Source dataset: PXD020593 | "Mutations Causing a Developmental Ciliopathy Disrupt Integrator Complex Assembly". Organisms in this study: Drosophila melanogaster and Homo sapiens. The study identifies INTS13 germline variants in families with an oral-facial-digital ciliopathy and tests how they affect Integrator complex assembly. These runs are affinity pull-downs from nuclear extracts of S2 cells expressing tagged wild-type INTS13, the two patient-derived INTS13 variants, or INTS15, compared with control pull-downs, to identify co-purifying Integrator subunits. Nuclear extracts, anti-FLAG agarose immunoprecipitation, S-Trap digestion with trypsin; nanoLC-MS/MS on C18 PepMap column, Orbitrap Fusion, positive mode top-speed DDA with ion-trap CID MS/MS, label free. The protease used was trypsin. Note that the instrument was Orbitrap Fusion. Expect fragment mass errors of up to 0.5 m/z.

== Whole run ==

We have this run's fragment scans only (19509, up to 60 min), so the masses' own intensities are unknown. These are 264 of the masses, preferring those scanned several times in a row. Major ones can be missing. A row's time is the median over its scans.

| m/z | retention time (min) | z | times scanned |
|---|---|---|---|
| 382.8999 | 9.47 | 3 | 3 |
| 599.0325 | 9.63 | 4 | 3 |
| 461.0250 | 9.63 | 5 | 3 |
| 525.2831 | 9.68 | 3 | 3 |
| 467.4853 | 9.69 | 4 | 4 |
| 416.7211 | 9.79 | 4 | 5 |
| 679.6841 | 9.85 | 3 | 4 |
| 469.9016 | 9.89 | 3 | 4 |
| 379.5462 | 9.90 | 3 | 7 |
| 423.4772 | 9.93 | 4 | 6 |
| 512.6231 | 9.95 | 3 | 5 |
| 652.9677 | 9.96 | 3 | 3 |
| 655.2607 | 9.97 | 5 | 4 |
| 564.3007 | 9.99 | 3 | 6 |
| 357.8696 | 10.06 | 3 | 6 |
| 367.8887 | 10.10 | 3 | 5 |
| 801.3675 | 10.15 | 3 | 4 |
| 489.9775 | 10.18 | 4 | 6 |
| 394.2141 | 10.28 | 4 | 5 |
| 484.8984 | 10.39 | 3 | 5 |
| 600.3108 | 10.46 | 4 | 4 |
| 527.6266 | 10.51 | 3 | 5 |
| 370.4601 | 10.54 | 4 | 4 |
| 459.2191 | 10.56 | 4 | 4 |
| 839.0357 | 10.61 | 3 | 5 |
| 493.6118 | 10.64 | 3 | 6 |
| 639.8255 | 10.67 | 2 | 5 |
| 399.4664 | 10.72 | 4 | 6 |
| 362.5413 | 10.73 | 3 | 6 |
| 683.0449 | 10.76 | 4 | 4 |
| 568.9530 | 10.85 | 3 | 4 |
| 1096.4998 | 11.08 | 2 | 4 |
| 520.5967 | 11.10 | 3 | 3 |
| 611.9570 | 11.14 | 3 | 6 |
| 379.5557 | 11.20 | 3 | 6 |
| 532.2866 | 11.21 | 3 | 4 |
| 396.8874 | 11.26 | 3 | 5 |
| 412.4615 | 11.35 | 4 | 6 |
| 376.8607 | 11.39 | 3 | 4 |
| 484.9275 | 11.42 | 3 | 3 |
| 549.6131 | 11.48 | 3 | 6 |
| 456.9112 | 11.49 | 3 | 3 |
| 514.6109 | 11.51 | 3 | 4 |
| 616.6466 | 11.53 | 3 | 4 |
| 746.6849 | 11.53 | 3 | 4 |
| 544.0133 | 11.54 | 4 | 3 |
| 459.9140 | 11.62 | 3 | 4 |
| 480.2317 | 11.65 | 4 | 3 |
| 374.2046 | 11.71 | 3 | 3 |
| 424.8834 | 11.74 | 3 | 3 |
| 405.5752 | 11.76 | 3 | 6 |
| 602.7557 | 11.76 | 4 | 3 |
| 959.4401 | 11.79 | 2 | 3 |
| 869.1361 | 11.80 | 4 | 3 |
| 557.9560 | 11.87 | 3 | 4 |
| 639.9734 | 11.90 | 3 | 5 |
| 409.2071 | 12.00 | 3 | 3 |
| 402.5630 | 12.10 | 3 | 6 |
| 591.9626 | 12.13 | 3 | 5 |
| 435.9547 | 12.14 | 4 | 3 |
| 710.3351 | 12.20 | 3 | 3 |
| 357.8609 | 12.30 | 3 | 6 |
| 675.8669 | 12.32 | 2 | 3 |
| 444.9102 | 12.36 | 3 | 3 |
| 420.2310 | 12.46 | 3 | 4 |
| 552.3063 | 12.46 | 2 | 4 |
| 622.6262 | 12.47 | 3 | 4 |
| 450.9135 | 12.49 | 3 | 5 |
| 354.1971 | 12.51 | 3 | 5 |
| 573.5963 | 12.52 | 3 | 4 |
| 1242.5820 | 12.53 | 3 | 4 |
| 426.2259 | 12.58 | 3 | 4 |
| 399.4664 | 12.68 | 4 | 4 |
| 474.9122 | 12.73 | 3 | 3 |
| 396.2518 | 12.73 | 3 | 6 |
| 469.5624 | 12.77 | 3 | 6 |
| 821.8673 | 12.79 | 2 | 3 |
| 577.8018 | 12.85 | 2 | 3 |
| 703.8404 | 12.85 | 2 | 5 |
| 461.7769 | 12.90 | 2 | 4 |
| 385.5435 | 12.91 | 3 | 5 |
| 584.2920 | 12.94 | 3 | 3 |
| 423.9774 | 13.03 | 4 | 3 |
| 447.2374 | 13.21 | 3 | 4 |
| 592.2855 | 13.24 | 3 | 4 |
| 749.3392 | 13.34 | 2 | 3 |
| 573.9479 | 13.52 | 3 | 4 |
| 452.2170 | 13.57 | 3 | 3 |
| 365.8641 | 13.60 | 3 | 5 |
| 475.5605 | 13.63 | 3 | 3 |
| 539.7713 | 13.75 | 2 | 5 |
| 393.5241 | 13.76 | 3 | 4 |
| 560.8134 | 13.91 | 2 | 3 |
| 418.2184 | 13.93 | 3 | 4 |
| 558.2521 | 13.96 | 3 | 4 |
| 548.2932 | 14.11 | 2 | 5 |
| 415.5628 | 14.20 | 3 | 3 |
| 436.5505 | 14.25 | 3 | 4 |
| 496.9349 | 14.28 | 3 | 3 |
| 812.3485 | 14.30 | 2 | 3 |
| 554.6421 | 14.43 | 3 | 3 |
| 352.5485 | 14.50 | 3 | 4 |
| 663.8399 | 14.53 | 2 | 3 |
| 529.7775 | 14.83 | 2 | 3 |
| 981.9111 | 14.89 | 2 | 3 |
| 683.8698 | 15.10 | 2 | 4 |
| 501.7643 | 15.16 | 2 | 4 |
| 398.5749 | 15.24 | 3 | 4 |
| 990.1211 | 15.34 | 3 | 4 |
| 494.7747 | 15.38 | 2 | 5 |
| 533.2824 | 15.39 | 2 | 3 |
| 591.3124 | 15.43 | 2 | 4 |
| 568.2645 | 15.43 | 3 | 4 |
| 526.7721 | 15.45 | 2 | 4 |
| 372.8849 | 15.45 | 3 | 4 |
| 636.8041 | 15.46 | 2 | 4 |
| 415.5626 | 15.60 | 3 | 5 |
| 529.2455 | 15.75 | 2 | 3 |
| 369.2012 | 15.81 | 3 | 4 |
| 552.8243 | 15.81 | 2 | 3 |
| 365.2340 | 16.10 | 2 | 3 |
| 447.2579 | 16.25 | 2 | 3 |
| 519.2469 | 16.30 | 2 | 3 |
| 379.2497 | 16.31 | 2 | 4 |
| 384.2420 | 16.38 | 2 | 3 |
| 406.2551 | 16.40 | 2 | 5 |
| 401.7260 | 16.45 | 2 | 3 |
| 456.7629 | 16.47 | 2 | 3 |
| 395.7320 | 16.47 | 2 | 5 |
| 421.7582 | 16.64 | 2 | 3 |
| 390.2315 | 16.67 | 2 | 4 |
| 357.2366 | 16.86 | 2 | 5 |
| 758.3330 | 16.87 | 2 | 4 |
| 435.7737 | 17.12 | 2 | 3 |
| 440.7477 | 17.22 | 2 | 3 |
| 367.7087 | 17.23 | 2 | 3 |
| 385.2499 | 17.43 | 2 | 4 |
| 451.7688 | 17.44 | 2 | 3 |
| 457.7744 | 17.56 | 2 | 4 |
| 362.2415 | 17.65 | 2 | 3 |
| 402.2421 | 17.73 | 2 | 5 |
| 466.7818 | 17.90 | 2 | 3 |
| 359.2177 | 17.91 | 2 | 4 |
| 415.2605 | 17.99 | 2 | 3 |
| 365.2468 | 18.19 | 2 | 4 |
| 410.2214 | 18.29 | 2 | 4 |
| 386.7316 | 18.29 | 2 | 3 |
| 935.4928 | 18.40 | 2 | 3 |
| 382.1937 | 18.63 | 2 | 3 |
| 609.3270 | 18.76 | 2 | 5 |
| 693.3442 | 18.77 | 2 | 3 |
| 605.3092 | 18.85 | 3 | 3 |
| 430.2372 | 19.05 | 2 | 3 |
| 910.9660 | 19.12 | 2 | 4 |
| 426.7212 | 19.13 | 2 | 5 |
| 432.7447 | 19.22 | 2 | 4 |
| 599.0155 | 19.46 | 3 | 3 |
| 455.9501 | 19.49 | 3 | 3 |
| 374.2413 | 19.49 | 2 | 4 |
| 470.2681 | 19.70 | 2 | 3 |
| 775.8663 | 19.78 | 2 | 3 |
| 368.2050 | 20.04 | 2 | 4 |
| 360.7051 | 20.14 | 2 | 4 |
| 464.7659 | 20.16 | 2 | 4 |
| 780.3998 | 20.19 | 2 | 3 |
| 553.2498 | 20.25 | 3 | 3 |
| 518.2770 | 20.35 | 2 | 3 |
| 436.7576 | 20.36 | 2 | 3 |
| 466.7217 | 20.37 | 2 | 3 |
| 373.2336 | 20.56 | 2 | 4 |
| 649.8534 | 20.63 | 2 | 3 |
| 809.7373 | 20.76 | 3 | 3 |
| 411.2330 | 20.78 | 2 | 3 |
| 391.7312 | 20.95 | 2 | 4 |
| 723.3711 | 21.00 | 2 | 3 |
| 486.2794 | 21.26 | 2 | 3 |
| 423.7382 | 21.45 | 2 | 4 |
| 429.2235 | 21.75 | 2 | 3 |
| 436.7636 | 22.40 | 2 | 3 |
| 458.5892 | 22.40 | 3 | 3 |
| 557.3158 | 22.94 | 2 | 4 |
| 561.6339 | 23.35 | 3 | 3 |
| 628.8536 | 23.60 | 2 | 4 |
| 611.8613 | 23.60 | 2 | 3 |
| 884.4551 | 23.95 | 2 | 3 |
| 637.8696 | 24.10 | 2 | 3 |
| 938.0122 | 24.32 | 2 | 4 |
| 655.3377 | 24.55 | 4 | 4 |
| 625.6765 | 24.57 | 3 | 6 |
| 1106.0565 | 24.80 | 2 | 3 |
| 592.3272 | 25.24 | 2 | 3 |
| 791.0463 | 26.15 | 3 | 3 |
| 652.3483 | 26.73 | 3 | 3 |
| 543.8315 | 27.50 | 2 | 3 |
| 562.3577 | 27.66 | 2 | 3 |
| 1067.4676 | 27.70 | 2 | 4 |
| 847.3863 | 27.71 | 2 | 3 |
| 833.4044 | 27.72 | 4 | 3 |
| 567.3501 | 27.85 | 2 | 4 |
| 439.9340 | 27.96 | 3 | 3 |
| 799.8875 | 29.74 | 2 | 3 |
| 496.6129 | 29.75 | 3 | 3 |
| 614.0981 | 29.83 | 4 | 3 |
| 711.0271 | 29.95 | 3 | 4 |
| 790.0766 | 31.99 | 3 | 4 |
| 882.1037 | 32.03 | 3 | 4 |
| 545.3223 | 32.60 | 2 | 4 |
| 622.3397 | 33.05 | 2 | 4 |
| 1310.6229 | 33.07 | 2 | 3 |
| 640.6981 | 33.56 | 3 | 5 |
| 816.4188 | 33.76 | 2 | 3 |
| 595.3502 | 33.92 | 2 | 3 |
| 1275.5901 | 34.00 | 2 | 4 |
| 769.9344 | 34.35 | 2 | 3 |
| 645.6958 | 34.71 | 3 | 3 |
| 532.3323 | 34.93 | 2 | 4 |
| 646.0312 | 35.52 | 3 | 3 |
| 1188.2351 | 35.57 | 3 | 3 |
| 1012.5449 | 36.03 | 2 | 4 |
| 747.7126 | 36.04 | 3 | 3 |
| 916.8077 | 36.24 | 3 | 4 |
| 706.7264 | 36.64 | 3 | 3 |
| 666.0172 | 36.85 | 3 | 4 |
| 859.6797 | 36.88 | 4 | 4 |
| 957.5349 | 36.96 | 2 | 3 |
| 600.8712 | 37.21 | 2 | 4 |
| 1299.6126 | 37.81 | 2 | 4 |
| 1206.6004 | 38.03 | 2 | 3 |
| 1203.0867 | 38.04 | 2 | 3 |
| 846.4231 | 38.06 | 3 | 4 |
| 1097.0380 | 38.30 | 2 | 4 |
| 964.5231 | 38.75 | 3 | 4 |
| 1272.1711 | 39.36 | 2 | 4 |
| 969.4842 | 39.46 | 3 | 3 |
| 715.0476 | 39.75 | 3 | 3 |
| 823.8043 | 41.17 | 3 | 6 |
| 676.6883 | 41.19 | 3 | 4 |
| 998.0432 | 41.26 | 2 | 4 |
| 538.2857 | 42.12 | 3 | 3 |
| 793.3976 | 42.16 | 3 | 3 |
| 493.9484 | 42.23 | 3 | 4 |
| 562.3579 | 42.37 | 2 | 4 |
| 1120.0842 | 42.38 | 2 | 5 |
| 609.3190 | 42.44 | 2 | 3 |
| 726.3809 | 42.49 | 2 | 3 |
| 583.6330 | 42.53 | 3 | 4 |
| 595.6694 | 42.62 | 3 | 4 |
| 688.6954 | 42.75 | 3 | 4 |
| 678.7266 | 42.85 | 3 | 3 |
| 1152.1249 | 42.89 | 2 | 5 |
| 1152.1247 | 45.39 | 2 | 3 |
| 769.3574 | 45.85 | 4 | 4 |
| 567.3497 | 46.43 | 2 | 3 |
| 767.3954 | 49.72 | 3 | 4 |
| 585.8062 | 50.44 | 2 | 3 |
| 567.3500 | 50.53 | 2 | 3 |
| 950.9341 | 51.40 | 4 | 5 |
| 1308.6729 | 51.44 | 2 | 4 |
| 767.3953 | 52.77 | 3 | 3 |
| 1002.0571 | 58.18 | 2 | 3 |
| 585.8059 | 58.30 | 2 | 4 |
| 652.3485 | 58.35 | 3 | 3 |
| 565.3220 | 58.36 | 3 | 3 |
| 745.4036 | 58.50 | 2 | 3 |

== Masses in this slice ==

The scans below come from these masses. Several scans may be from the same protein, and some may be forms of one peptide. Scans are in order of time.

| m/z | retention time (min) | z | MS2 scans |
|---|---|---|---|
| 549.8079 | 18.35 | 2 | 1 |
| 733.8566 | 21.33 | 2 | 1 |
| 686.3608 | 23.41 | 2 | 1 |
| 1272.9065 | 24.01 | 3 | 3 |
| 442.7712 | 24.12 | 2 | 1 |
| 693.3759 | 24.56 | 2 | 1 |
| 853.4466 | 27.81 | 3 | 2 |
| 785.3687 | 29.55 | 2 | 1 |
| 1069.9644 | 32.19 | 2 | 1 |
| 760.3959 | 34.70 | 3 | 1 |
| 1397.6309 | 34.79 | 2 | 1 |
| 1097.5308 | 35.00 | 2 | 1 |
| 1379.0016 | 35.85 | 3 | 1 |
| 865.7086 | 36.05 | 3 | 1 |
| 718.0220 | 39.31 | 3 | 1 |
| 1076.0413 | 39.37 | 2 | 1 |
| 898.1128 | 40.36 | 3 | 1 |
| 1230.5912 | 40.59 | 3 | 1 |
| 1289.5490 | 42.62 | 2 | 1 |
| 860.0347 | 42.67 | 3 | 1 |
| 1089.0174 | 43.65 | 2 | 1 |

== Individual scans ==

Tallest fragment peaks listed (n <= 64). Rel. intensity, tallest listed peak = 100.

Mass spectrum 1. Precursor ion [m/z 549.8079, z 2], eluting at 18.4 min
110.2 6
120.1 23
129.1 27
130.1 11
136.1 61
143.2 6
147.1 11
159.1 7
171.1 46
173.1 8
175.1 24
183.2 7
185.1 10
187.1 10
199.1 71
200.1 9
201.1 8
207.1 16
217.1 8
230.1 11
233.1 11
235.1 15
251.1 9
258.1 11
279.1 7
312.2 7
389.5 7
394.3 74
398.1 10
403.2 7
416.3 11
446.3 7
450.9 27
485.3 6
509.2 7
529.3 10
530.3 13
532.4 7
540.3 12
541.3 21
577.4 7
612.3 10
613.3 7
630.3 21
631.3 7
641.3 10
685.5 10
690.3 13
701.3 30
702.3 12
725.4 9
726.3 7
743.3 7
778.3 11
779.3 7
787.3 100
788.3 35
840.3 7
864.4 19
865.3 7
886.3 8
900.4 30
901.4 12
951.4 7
Likeliest peptide: VVLPC[Carbamidomethyl]NLQR
Estimated confidence: 99%
Other contenders: none found
From: DNA-directed RNA polymerase II subunit RPB1 (Polr2A, P04052, Drosophila melanogaster)
Marked peaks: 787.3 = y6; 394.3 = y6++; 199.1 = b2; 171.1 = a2; 788.3 = y6 13C; 900.4 = y7; 450.9 = y7++; 175.1 = y1; 690.3 = y5; 530.3 = y4; 901.4 = y7 13C; 416.3 = y3; 312.2 = b3

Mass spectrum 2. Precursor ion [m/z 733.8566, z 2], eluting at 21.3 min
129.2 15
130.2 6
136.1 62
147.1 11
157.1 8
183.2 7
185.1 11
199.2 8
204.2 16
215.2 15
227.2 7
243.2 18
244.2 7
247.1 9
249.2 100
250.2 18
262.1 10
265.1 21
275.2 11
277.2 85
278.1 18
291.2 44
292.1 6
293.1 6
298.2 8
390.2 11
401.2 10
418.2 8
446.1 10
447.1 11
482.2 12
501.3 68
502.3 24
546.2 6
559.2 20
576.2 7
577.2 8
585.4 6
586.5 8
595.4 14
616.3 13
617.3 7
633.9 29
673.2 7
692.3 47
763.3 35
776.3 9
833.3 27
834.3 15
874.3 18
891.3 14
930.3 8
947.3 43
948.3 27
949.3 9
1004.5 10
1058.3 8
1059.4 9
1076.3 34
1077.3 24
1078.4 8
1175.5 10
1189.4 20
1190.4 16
Likeliest peptide: none found

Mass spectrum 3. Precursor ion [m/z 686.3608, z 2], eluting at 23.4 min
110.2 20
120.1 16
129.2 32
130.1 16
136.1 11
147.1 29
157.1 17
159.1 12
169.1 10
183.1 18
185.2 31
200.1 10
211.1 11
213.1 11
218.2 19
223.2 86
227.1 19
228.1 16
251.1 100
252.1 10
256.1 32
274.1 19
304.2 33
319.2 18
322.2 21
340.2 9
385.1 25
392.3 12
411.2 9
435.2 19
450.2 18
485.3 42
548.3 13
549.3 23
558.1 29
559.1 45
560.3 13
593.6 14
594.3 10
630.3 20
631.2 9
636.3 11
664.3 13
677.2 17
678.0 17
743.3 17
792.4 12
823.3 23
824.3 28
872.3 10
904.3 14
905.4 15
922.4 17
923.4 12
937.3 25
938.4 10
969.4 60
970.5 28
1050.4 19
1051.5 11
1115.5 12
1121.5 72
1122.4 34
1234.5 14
Likeliest peptide: HLALLC[Carbamidomethyl]DVMTAK
Estimated confidence: 99%
Other contenders: none found
From: DNA-directed RNA polymerase II subunit RPB1 (Polr2A, P04052, Drosophila melanogaster)
Marked peaks: 251.1 = b2; 223.2 = a2; 1121.5 = y10; 1122.4 = y10 13C; 304.2 = b3-H2O; 129.2 = y1-H2O; 147.1 = y1; 824.3 = y7; 937.3 = y8; 549.3 = y5; 823.3 = b7; 322.2 = b3; 218.2 = y2; 435.2 = b4; 1050.4 = y9; 450.2 = y4; 319.2 = y3; 922.4 = b8; 1234.5 = y11; 664.3 = y6; 548.3 = b5; 923.4 = b8 13C; 1051.5 = y9 13C; 200.1 = y2-H2O; 938.4 = y8 13C

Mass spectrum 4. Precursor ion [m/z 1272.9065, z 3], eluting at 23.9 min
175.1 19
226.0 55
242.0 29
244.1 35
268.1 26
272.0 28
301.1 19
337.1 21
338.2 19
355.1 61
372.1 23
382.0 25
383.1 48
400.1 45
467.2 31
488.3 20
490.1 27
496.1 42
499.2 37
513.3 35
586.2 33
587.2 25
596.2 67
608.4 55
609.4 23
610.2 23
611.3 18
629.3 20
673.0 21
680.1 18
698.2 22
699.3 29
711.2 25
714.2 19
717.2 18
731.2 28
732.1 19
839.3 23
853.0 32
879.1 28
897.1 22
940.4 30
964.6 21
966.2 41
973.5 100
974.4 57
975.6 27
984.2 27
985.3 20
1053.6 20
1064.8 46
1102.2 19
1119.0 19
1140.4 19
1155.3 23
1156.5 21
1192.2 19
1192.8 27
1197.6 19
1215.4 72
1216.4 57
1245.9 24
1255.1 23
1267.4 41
Likeliest peptide: YSPTSPTYSPPSPSYDGSPGSPQYTPGSPQYSPASPK
Estimated confidence: 90%
Other contenders: none found
From: DNA-directed RNA polymerase II subunit RPB1 (Polr2A, P04052, Drosophila melanogaster)
Marked peaks: 973.5 = y19++; 1215.4 = y12; 1216.4 = y12 13C; 974.4 = y9; 608.4 = y12++; 226.0 = y2-H2O; 499.2 = y5; 244.1 = y2; 586.2 = y6; 853.0 = y16++; 975.6 = y9 13C; 1197.6 = y12-H2O

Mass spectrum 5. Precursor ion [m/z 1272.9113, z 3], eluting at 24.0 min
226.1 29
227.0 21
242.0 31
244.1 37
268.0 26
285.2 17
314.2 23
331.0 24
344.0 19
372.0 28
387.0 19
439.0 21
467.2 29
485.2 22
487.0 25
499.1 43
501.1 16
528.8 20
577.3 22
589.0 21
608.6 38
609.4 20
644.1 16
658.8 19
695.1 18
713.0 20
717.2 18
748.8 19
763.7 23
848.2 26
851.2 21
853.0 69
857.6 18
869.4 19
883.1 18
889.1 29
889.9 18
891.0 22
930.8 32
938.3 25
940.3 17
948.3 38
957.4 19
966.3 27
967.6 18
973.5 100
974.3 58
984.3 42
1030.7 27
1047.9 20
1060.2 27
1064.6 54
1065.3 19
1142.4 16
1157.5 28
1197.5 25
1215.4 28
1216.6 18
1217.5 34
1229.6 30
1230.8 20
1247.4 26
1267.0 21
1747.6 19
Same precursor as scan 4 and at about the same time. Shared peaks include scan 4's y2, y5, y12, y12++, y16++ and y19++.
Likeliest peptide: YSPTSPTYSPPSPSYDGSPGSPQYTPGSPQYSPASPK
Estimated confidence: 90%
Other contenders: none found
From: DNA-directed RNA polymerase II subunit RPB1 (Polr2A, P04052, Drosophila melanogaster)
Marked peaks: 973.5 = y19++; 853.0 = y16++; 499.1 = y5; 984.3 = b9; 608.6 = y12++; 244.1 = y2; 226.1 = y2-H2O; 1215.4 = y12; 966.3 = b9-H2O; 1247.4 = b12-H2O; 1197.5 = y12-H2O; 331.0 = y3; 1267.0 = prec-H2O+++; 439.0 = y8++; 1047.9 = b21-H2O++; 658.8 = y13++; 957.4 = y9-NH3

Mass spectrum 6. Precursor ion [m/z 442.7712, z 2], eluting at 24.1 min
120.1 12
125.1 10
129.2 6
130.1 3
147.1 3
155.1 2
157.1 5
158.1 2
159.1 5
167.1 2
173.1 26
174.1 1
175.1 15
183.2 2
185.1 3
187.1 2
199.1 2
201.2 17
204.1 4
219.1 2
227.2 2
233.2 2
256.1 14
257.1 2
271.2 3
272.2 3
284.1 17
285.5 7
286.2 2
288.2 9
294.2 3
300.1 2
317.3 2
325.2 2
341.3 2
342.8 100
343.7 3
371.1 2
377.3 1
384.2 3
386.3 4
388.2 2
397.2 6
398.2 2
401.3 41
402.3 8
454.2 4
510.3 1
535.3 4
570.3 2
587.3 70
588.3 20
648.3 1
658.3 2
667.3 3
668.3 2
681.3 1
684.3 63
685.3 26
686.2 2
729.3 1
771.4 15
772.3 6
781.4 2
Likeliest peptide: ISPWLLR
Estimated confidence: 95%
Other contenders: none found
From: DNA-directed RNA polymerase II subunit RPB1 (Polr2A, P04052, Drosophila melanogaster)
Marked peaks: 342.8 = y5++; 587.3 = y4; 684.3 = y5; 401.3 = y3; 685.3 = y5 13C; 173.1 = a2; 588.3 = y4 13C; 201.2 = b2; 175.1 = y1; 771.4 = y6; 288.2 = y2; 402.3 = y3 13C; 772.3 = y6 13C; 157.1 = y1-H2O; 159.1 = imm(W); 386.3 = y6++; 667.3 = y5-NH3; 271.2 = y2-NH3; 294.2 = y4++; 384.2 = y3-NH3; 183.2 = b2-H2O; 668.3 = y5-NH3 13C

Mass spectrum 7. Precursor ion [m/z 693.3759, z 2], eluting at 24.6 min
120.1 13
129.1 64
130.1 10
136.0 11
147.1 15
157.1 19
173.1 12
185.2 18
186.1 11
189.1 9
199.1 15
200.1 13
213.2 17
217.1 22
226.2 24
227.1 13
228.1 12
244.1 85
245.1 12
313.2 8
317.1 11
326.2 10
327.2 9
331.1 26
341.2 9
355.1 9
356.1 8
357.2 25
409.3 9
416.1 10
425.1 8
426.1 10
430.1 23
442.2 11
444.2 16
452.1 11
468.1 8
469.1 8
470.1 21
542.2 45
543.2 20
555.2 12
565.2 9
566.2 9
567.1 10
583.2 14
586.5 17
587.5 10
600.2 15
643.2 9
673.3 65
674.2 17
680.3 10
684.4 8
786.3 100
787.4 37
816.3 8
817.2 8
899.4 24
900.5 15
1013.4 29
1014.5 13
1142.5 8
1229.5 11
Likeliest peptide: GVSENIIMGQLPK
Estimated confidence: 99%
Other contenders: none found
From: DNA-directed RNA polymerase II subunit RPB1 (Polr2A, P04052, Drosophila melanogaster)
Marked peaks: 786.3 = y7; 244.1 = y2 or b3; 673.3 = y6; 129.1 = a2; 542.2 = y5; 787.4 = y7 13C; 1013.4 = y9; 357.2 = y3; 899.4 = y8; 226.2 = b3-H2O or y2-H2O; 470.1 = b5-NH3; 543.2 = y5 13C; 157.1 = b2; 674.2 = y6 13C; 600.2 = b6; 900.5 = y8 13C; 147.1 = y1; 583.2 = b6-NH3; 1014.5 = y9 13C; 1229.5 = y11; 355.1 = b4-H2O; 1142.5 = y10 or b11; 684.4 = prec-H2O++; 469.1 = b5-H2O; 468.1 = y4-NH3; 816.3 = a8

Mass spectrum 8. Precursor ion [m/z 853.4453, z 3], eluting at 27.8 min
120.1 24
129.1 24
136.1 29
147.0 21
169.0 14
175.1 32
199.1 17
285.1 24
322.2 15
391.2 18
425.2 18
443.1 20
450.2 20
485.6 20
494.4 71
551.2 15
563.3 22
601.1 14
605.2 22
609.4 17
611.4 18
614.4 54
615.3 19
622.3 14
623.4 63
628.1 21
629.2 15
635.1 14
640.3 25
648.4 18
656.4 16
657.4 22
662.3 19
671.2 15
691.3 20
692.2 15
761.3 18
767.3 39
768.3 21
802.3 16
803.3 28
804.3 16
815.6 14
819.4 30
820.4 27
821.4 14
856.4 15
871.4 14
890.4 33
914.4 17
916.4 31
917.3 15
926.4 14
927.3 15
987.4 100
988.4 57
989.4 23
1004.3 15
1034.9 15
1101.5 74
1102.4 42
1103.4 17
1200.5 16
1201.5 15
Likeliest peptide: FHNQLYLGGNTLVNPAQQLQFR
Estimated confidence: 99%
Other contenders: none found
From: HL01030p (Lpt, Q9W1H0, Drosophila melanogaster)
Marked peaks: 987.4 = y8; 1101.5 = y9; 494.4 = y8++; 623.4 = b11++; 988.4 = y8 13C; 614.4 = b11-H2O++; 1102.4 = y9 13C; 890.4 = y7; 175.1 = y1; 916.4 = b7; 819.4 = y6; 136.1 = imm(Y); 803.3 = b6; 640.3 = b5; 285.1 = b2; 120.1 = imm(F); 657.4 = y11++; 563.3 = y4; 691.3 = y5; 450.2 = y3; 1200.5 = y10; 802.3 = y6-NH3; 804.3 = b6 13C; 551.2 = y9++; 1201.5 = y10 13C; 322.2 = y2; 917.3 = b7 13C; 622.3 = b5-H2O

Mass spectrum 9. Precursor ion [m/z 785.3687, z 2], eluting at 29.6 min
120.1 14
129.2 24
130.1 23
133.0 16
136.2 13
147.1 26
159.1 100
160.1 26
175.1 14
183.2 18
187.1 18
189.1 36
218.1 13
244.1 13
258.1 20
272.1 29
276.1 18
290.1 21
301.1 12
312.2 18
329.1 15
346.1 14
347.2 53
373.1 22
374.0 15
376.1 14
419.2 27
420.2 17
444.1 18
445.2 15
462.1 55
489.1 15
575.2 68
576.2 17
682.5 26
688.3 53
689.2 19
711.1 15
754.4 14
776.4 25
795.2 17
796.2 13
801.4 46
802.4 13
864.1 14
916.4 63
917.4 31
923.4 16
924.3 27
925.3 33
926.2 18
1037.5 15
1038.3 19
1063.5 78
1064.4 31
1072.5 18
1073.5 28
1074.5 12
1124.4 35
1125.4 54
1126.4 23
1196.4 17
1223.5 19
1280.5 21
Likeliest peptide: MGTGC[Carbamidomethyl]FDLLLDAEK
Estimated confidence: 99%
Other contenders: none found
From: DNA-directed RNA polymerase II subunit RPB1 (Polr2A, P04052, Drosophila melanogaster)
Marked peaks: 1063.5 = y9; 575.2 = y5; 916.4 = y8; 462.1 = y4; 347.2 = y3; 688.3 = y6; 801.4 = y7; 189.1 = b2; 917.4 = y8 13C; 1064.4 = y9 13C; 147.1 = y1; 776.4 = prec-H2O++; 1280.5 = y11; 290.1 = b3; 258.1 = y2-H2O; 689.2 = y6 13C; 1223.5 = b11 or y10; 276.1 = y2; 444.1 = y4-H2O; 576.2 = y5 13C; 489.1 = b5-H2O; 329.1 = y3-H2O or b4-H2O; 120.1 = imm(F); 802.4 = y7 13C

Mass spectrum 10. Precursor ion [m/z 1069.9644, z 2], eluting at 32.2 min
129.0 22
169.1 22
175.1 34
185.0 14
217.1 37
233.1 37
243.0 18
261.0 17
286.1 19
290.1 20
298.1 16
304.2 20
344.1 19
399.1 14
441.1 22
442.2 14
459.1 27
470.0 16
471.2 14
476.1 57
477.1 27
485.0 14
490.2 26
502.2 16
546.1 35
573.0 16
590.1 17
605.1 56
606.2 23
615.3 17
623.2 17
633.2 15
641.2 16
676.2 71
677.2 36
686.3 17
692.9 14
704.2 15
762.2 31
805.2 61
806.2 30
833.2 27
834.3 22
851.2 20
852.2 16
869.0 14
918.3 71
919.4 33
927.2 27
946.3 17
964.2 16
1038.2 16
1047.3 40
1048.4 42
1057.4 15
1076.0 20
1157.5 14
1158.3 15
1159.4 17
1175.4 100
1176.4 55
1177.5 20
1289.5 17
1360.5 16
Likeliest peptide: EMTDSSEAIQELEAEWDR
Estimated confidence: 99%
Other contenders: none found
From: DNA-directed RNA polymerase II subunit RPB1 (Polr2A, P04052, Drosophila melanogaster)
Marked peaks: 1175.4 = y9; 918.3 = y7; 676.2 = y5; 805.2 = y6; 476.1 = y3; 605.1 = y4; 1176.4 = y9 13C; 1047.3 = y8; 233.1 = a2; 677.2 = y5 13C; 546.1 = b5-H2O; 175.1 = y1; 919.4 = y7 13C; 762.2 = b7-H2O; 806.2 = y6 13C; 833.2 = b8-H2O; 459.1 = b4-H2O or y3-NH3; 477.1 = b4; 606.2 = y4 13C; 851.2 = b8; 290.1 = y2; 344.1 = b3-H2O; 243.0 = b2-H2O; 261.0 = b2; 946.3 = b9-H2O; 964.2 = b9; 633.2 = b6-H2O

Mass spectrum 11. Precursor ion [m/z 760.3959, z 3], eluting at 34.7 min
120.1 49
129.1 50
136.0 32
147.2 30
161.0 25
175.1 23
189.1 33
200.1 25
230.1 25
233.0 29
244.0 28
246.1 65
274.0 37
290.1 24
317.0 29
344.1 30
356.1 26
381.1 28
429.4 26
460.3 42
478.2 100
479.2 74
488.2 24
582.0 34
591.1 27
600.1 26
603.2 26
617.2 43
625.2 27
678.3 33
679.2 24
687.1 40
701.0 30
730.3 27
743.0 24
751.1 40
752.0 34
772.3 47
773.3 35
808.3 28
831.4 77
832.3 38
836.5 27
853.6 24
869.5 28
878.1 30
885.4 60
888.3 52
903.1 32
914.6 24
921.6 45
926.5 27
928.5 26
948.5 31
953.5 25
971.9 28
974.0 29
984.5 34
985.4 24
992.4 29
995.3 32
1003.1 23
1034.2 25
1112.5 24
Likeliest peptide: TSSNDIC[Carbamidomethyl]EIFQVLGIEAVRK
Estimated confidence: 99%
Other contenders: none found
From: DNA-directed RNA polymerase II subunit RPB1 (Polr2A, P04052, Drosophila melanogaster)
Marked peaks: 831.4 = y14++; 885.4 = y8; 888.3 = y15++; 120.1 = imm(F); 772.3 = y7; 687.1 = y12++; 751.1 = y13++; 984.5 = y9; 189.1 = b2; 147.2 = y1; 992.4 = a9; 161.0 = a2; 1112.5 = y10; 985.4 = y9 13C

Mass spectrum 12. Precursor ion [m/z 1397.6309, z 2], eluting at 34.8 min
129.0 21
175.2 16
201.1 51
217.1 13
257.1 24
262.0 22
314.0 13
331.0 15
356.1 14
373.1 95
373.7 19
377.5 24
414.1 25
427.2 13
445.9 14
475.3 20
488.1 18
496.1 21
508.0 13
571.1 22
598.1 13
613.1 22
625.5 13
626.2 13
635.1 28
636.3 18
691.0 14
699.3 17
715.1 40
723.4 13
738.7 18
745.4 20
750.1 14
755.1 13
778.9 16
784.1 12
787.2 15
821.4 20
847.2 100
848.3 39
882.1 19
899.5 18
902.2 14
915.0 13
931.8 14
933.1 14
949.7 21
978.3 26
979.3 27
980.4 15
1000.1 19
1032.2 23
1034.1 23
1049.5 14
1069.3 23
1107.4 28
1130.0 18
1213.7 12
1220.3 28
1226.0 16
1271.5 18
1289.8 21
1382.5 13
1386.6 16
Likeliest peptide: TVISEDQEFVNVYYEMPDFDPTR
Estimated confidence: 99%
Other contenders: none found
From: DNA-directed RNA polymerase II subunit RPB1 (Polr2A, P04052, Drosophila melanogaster)
Marked peaks: 847.2 = y7; 373.1 = y3; 201.1 = b2; 848.3 = y7 13C; 635.1 = y5; 1107.4 = y9; 978.3 = y8; 488.1 = y4; 1049.5 = b9; 356.1 = y3-NH3; 902.2 = b8; 314.0 = b3

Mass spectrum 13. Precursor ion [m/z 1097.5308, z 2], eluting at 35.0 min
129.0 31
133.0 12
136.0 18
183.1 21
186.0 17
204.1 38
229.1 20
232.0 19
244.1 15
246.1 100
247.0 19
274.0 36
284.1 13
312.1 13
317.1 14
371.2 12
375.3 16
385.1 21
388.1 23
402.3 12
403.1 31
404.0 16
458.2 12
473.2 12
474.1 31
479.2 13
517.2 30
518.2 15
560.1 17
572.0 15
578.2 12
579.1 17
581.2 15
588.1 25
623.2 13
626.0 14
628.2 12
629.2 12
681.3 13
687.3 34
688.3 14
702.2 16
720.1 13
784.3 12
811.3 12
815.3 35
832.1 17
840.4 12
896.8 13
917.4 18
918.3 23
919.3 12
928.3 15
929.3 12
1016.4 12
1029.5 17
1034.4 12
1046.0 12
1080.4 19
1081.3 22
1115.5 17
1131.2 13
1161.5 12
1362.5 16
Likeliest peptide: C[Carbamidomethyl]IEANMLSDMTLQGIEAIGK
Estimated confidence: 99%
Other contenders: none found
From: DNA-directed RNA polymerase II subunit RPB1 (Polr2A, P04052, Drosophila melanogaster)
Marked peaks: 246.1 = a2; 204.1 = y2; 274.0 = b2; 815.3 = y8; 687.3 = y7; 474.1 = b4; 403.1 = b3; 129.0 = y1-H2O; 517.2 = y5; 588.1 = b5; 388.1 = y4; 385.1 = b3-H2O; 560.1 = a5; 186.0 = y2-H2O; 832.1 = b7; 1029.5 = y10; 702.2 = b6-NH3; 1362.5 = b12-NH3 or y13; 928.3 = y9; 317.1 = y3; 688.3 = y7 13C; 919.3 = b8; 1034.4 = b9; 1016.4 = b9-H2O; 133.0 = a1

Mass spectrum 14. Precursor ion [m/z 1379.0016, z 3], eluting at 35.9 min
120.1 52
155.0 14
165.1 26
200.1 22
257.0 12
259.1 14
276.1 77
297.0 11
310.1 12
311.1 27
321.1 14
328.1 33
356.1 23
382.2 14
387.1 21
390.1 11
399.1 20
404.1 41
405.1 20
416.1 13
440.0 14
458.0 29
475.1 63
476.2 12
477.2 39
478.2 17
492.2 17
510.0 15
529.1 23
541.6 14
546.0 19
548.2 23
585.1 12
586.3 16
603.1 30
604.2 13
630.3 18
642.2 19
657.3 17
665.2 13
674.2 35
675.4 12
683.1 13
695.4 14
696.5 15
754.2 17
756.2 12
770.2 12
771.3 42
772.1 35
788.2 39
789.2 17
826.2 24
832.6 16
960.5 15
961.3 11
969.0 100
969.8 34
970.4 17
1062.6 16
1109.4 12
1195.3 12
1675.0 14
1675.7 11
Likeliest peptide: FQQAQANPGEMVGALAAQSLGEPATQMTLNTFHFAGVSSK
Estimated confidence: 90%
Other contenders: none found
From: DNA-directed RNA polymerase II subunit RPB1 (Polr2A, P04052, Drosophila melanogaster)
Marked peaks: 969.0 = y18++; 276.1 = b2; 475.1 = b4; 120.1 = imm(F); 771.3 = b7-NH3; 404.1 = b3; 477.2 = y5; 788.2 = b7; 674.2 = b6; 603.1 = b5; 458.0 = b4-NH3; 548.2 = y6; 387.1 = b3-NH3; 789.2 = b7 13C; 657.3 = b6-NH3; 478.2 = y5 13C; 586.3 = b5-NH3; 695.4 = y7; 321.1 = y3; 259.1 = b2-NH3; 604.2 = b5 13C; 585.1 = b5-H2O; 476.2 = b4 13C; 770.2 = b7-H2O or y14++; 675.4 = b6 13C; 1109.4 = y21-H2O++

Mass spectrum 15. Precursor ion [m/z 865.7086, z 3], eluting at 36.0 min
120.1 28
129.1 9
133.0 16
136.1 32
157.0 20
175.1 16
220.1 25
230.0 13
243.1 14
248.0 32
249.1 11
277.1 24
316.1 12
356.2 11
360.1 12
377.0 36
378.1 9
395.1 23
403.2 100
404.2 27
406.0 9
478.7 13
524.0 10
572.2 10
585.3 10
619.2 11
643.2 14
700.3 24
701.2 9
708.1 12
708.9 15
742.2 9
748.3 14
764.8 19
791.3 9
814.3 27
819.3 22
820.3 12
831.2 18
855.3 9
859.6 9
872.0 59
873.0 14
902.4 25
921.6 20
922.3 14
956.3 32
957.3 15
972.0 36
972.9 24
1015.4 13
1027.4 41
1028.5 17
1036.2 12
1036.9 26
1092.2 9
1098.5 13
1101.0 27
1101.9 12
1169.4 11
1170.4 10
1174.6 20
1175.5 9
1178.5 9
Likeliest peptide: C[Carbamidomethyl]SFEETVDVLMDAAAHAETDPMR
Estimated confidence: 99%
Other contenders: none found
From: DNA-directed RNA polymerase II subunit RPB1 (Polr2A, P04052, Drosophila melanogaster)
Marked peaks: 403.2 = y3; 872.0 = y16++; 1027.4 = y9; 972.0 = y18++; 377.0 = b3-H2O; 956.3 = y8; 248.0 = b2; 120.1 = imm(F); 1101.0 = y20++; 404.2 = y3 13C; 814.3 = y15++; 1036.9 = y19++; 220.1 = a2; 395.1 = b3; 819.3 = y7; 921.6 = y17++; 1174.6 = y21++; 157.0 = y1-H2O; 764.8 = y14++; 1028.5 = y9 13C; 133.0 = a1; 175.1 = y1; 957.3 = y8 13C; 748.3 = y6; 478.7 = y8++; 230.0 = b2-H2O; 1098.5 = y10; 619.2 = y5; 1169.4 = y11; 524.0 = b4; 585.3 = y11++; 378.1 = b3-H2O 13C

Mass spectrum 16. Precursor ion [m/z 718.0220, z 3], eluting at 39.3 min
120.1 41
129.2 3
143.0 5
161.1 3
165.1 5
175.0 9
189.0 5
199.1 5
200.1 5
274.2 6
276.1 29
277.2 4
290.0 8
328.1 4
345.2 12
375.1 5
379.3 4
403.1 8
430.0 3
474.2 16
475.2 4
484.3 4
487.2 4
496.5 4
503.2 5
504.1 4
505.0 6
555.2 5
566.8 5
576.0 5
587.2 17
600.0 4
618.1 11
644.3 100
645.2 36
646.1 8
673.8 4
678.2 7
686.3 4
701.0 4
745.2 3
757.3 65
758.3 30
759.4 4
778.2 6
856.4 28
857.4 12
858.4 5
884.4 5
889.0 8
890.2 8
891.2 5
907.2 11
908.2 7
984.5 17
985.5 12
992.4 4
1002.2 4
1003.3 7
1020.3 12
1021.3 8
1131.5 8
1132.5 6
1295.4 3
Likeliest peptide: TSSNDIC[Carbamidomethyl]EIFQ[Deamidated]VLGIEAVR
Estimated confidence: 90%
Other contenders: none found
From: DNA-directed RNA polymerase II subunit RPB1 (Polr2A, P04052, Drosophila melanogaster)
Marked peaks: 644.3 = y6; 757.3 = y7; 120.1 = imm(F); 645.2 = y6 13C; 758.3 = y7 13C; 276.1 = b3; 856.4 = y8; 587.2 = y5; 474.2 = y4; 857.4 = y8 13C; 345.2 = y3; 1020.3 = b9; 907.2 = b8; 618.1 = b6; 175.0 = y1; 1021.3 = b9 13C; 1003.3 = b9-NH3; 908.2 = b8 13C; 778.2 = b7; 505.0 = b5; 274.2 = y2; 566.8 = y10++; 189.0 = b2; 475.2 = y4 13C; 328.1 = y3-NH3; 161.1 = a2

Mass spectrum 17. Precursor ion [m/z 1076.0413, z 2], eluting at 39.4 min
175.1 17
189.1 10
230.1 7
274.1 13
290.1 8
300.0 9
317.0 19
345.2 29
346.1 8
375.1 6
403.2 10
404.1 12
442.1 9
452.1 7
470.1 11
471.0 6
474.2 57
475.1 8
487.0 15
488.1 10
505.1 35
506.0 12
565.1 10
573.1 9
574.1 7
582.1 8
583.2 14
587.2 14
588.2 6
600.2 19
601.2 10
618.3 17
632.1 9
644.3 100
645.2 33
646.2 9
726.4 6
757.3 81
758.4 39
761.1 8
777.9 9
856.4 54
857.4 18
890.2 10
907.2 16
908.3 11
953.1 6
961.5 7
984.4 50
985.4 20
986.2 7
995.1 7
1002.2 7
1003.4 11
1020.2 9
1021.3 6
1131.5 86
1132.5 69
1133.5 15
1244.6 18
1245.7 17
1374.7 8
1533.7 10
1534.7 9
Compared with scan 16, the neutral mass is about 0.98 Da lighter. The peaks in common include that scan's y1, y2, y3, y4, y5, y6, y7 and y8.
Likeliest peptide: TSSNDIC[Carbamidomethyl]EIFQVLGIEAVR
Estimated confidence: 99%
Other contenders: none found
From: DNA-directed RNA polymerase II subunit RPB1 (Polr2A, P04052, Drosophila melanogaster)
Marked peaks: 644.3 = y6; 1131.5 = y10; 757.3 = y7; 1132.5 = y10 13C; 474.2 = y4; 856.4 = y8; 984.4 = y9; 758.4 = y7 13C; 505.1 = b5; 645.2 = y6 13C; 345.2 = y3; 985.4 = y9 13C; 600.2 = b6-H2O; 1244.6 = y11; 857.4 = y8 13C; 618.3 = b6; 175.1 = y1; 1245.7 = y11 13C; 907.2 = b8; 487.0 = b5-H2O; 587.2 = y5; 274.1 = y2; 506.0 = b5 13C; 908.3 = b8 13C; 1533.7 = y13; 890.2 = b8-NH3; 189.1 = b2; 1020.2 = b9; 1534.7 = y13 13C; 475.1 = y4 13C; 761.1 = b7-NH3; 1002.2 = b9-H2O; 588.2 = y5 13C; 1021.3 = b9 13C

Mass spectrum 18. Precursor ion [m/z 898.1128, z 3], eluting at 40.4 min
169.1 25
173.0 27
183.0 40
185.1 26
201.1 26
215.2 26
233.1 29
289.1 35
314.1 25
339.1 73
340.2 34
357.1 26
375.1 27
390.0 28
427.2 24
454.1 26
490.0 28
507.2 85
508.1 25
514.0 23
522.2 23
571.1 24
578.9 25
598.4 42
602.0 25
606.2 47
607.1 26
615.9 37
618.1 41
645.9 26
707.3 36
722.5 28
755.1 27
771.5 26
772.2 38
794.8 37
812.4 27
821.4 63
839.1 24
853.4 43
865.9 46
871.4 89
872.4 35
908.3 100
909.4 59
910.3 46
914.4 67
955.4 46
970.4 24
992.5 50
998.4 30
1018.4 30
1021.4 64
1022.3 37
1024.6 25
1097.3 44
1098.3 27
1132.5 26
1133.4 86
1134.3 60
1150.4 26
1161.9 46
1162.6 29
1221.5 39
Likeliest peptide: N[Deamidated]GTTPVSNVFDPLQAEISNTVFANR
Estimated confidence: 98%
Other contenders: none found
From: HL01030p (Lpt, Q9W1H0, Drosophila melanogaster)
Marked peaks: 908.3 = y8; 871.4 = b9; 1133.4 = b11; 507.2 = y4; 1021.4 = y9; 821.4 = y7; 1134.3 = b11 13C; 909.4 = y8 13C; 606.2 = y5; 1221.5 = y11; 772.2 = b8; 615.9 = b12++; 1022.3 = y9 13C; 707.3 = y6; 289.1 = y2; 872.4 = b9 13C; 1018.4 = b10; 173.0 = b2; 375.1 = b4; 357.1 = b4-H2O; 1150.4 = y10; 771.5 = y14-H2O++ or b15++; 1132.5 = y10-H2O; 454.1 = b5-H2O; 508.1 = y4 13C; 571.1 = b6

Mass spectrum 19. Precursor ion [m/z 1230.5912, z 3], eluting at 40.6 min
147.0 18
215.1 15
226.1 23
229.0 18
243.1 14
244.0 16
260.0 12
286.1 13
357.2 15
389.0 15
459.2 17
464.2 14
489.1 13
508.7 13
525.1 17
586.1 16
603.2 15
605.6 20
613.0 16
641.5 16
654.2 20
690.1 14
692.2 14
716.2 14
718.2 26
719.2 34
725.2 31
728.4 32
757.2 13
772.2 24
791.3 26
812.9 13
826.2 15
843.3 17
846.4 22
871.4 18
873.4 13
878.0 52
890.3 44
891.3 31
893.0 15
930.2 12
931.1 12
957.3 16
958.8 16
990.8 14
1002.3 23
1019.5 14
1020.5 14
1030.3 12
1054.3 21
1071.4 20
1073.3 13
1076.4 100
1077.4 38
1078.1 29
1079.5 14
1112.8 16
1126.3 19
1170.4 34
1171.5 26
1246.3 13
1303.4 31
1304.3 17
Likeliest peptide: LGEPQEATSSAVELENVGFSDLLGGLGEGDDDDLLK
Estimated confidence: 90%
Other contenders: none found
From: HL01030p (Lpt, Q9W1H0, Drosophila melanogaster)
Marked peaks: 1076.4 = y10; 878.0 = b17++; 890.3 = y8; 1077.4 = y10 13C; 1170.4 = b12; 1303.4 = y13; 725.2 = b7; 891.3 = y8 13C; 1171.5 = b12 13C; 718.2 = y6; 1002.3 = y9-NH3; 1054.3 = b11-NH3; 654.2 = b6; 1071.4 = b11; 147.0 = y1; 1304.3 = y13 13C; 525.1 = b5; 826.2 = b8; 603.2 = y5; 260.0 = y2

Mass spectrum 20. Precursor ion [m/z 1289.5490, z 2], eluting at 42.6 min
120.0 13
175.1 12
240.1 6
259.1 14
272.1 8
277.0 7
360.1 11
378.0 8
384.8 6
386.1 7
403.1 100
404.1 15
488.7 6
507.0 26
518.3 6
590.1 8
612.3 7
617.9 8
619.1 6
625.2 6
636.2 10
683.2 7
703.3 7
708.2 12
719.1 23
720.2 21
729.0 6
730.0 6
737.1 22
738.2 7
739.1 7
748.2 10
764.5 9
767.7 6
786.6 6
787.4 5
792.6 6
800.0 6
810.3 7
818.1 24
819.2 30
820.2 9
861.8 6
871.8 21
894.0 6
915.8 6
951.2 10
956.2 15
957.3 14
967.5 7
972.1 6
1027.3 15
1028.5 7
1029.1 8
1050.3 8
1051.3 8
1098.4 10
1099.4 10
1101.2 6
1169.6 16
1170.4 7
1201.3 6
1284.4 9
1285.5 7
Relative to scan 15, this peptide measures about 17.02 Da lighter. Shared peaks include scan 15's y3, y6, y7, y8, y9, y10, y11 and y16++. Shifted by that mass: scan 15's b3 to 378.0, b4 to 507.0.
Likeliest peptide: C[Pyro-carbamidomethyl]SFEETVDVLMDAAAHAETDPMR
Estimated confidence: 70%
Other contenders: none found
From: DNA-directed RNA polymerase II subunit RPB1 (Polr2A, P04052, Drosophila melanogaster), if the peptide is right
Marked peaks: 403.1 = y3; 819.2 = y7; 507.0 = b4; 818.1 = b7-H2O; 719.1 = b6-H2O; 737.1 = b6; 871.8 = y16++; 1169.6 = y11; 404.1 = y3 13C; 1027.3 = y9; 956.2 = y8; 120.0 = imm(F); 708.2 = y13++; 175.1 = y1; 1098.4 = y10; 951.2 = b8; 636.2 = b5; 748.2 = y6; 1284.4 = y12; 820.2 = y7 13C; 378.0 = b3; 617.9 = b5-H2O; 1050.3 = b9; 1285.5 = y12 13C; 738.2 = b6 13C; 1170.4 = y11 13C; 386.1 = y3-NH3; 1028.5 = y9 13C; 915.8 = b17++

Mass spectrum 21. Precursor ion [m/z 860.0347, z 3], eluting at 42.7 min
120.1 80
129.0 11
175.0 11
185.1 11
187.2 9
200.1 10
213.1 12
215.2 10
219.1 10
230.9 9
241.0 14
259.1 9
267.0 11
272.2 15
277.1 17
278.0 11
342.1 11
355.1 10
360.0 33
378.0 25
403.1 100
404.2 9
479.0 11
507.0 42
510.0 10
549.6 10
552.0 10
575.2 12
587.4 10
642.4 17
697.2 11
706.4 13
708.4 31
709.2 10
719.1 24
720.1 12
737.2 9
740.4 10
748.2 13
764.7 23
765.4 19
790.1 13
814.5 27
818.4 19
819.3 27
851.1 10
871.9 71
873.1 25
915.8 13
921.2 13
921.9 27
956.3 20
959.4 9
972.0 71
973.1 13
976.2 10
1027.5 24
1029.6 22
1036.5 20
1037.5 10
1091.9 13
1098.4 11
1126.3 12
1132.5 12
Against scan 15, this peptide measures about 17.02 Da lighter. Shared peaks include scan 15's y8, y9, y10, y15++, y16++, y17++, y18++ and y19++. Shifted by that mass: scan 15's b2 to 230.9, b3 to 378.0, b4 to 507.0.
Likeliest peptide: C[Pyro-carbamidomethyl]SFEETVDVLMDAAAHAETDPMR
Estimated confidence: 75%
Other contenders: none found
From: DNA-directed RNA polymerase II subunit RPB1 (Polr2A, P04052, Drosophila melanogaster), if the peptide is right
Marked peaks: 403.1 = y3; 120.1 = imm(F); 871.9 = y16++; 972.0 = y18++; 507.0 = b4; 360.0 = b3-H2O; 708.4 = y13++; 814.5 = y15++; 819.3 = y7; 921.9 = y17++; 378.0 = b3; 1027.5 = y9; 719.1 = b6-H2O; 1036.5 = y19++; 956.3 = y8; 748.2 = y6; 915.8 = b17++; 720.1 = b6-H2O 13C; 1098.4 = y10; 175.0 = y1; 737.2 = b6; 404.2 = y3 13C; 230.9 = b2

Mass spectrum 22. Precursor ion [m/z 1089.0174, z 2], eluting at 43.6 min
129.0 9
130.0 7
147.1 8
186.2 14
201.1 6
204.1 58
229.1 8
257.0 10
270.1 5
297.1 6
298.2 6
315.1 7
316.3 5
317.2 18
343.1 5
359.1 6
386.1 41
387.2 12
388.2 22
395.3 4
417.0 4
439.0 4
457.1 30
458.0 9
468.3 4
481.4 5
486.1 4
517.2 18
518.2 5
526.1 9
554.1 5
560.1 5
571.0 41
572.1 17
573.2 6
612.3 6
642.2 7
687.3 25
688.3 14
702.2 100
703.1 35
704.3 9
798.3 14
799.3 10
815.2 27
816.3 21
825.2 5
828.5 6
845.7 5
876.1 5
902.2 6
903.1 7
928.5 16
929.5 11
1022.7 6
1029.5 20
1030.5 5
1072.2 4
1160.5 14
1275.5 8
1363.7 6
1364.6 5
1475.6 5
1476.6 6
Compared with scan 13, this peptide measures about 17.03 Da lighter. Recurring here: that scan's y2, y3, y4, y5, y7, y9 and y10. Moved by the same mass: scan 13's b2 to 257.0, b3 to 386.1, b4 to 457.1, b5 to 571.0, b7 to 815.2.
Likeliest peptide: C[Pyro-carbamidomethyl]IEANMLSDMTLQGIEAIGK
Estimated confidence: 70%
Other contenders: none found
From: DNA-directed RNA polymerase II subunit RPB1 (Polr2A, P04052, Drosophila melanogaster), if the peptide is right
Marked peaks: 702.2 = b6; 204.1 = y2; 571.0 = b5; 386.1 = b3; 703.1 = b6 13C; 457.1 = b4; 815.2 = b7; 687.3 = y7; 388.2 = y4; 1029.5 = y10; 317.2 = y3; 517.2 = y5; 572.1 = b5 13C; 928.5 = y9; 798.3 = b7-NH3; 688.3 = y7 13C; 1160.5 = y11; 387.2 = b3 13C; 929.5 = y9 13C; 257.0 = b2; 458.0 = b4 13C; 129.0 = y1-H2O; 147.1 = y1; 229.1 = a2; 1275.5 = y12; 902.2 = b8; 612.3 = y6-H2O; 518.2 = y5 13C; 554.1 = b5-NH3; 1475.6 = y14; 1030.5 = y10 13C; 439.0 = b4-H2O

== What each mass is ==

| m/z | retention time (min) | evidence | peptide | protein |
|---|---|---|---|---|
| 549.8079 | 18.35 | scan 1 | VVLPC[Carbamidomethyl]NLQR | Polr2A |
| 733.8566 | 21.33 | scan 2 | unassigned | - |
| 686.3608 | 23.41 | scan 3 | HLALLC[Carbamidomethyl]DVMTAK | Polr2A |
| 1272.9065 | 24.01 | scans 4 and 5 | YSPTSPTYSPPSPSYDGSPGSPQYTPGSPQYSPASPK | Polr2A |
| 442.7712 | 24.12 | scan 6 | ISPWLLR | Polr2A |
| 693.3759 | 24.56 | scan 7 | GVSENIIMGQLPK | Polr2A |
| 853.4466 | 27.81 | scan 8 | FHNQLYLGGNTLVNPAQQLQFR | Lpt |
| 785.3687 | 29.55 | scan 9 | MGTGC[Carbamidomethyl]FDLLLDAEK | Polr2A |
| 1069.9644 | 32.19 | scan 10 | EMTDSSEAIQELEAEWDR | Polr2A |
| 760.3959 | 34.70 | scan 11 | TSSNDIC[Carbamidomethyl]EIFQVLGIEAVRK | Polr2A |
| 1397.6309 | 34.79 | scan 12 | TVISEDQEFVNVYYEMPDFDPTR | Polr2A |
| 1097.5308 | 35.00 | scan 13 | C[Carbamidomethyl]IEANMLSDMTLQGIEAIGK | Polr2A |
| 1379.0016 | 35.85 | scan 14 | FQQAQANPGEMVGALAAQSLGEPATQMTLNTFHFAGVSSK | Polr2A |
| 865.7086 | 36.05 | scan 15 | C[Carbamidomethyl]SFEETVDVLMDAAAHAETDPMR | Polr2A |
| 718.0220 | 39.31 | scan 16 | TSSNDIC[Carbamidomethyl]EIFQ[Deamidated]VLGIEAVR | Polr2A |
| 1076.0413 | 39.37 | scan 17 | TSSNDIC[Carbamidomethyl]EIFQVLGIEAVR | Polr2A |
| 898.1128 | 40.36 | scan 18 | N[Deamidated]GTTPVSNVFDPLQAEISNTVFANR | Lpt |
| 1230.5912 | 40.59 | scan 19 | LGEPQEATSSAVELENVGFSDLLGGLGEGDDDDLLK | Lpt |
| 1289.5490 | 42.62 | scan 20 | C[Pyro-carbamidomethyl]SFEETVDVLMDAAAHAETDPMR (uncertain) | Polr2A, if the peptide is right |
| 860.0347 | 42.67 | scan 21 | C[Pyro-carbamidomethyl]SFEETVDVLMDAAAHAETDPMR (uncertain) | Polr2A, if the peptide is right |
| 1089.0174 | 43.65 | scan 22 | C[Pyro-carbamidomethyl]IEANMLSDMTLQGIEAIGK (uncertain) | Polr2A, if the peptide is right |

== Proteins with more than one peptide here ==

- Scans 1, 3, 4, 5, 6, 7, 9, 10, 11, 12, 13, 14, 15, 16 and 17: 13 peptides of DNA-directed RNA polymerase II subunit RPB1 (Polr2A, P04052, Drosophila melanogaster). These scans cover residues 933-950, 969-977, 1068-1107, 1176-1205, 1279-1298, 1349-1368, 1389-1400, 1422-1471 and 1754-1790 of its 1887 residues. Scans 20, 21 and 22 may belong here too.
- Scans 8, 18 and 19: 3 peptides of HL01030p (Lpt, Q9W1H0, Drosophila melanogaster). These scans cover residues 1005-1029, 1085-1106 and 1409-1444 of its 1482 residues.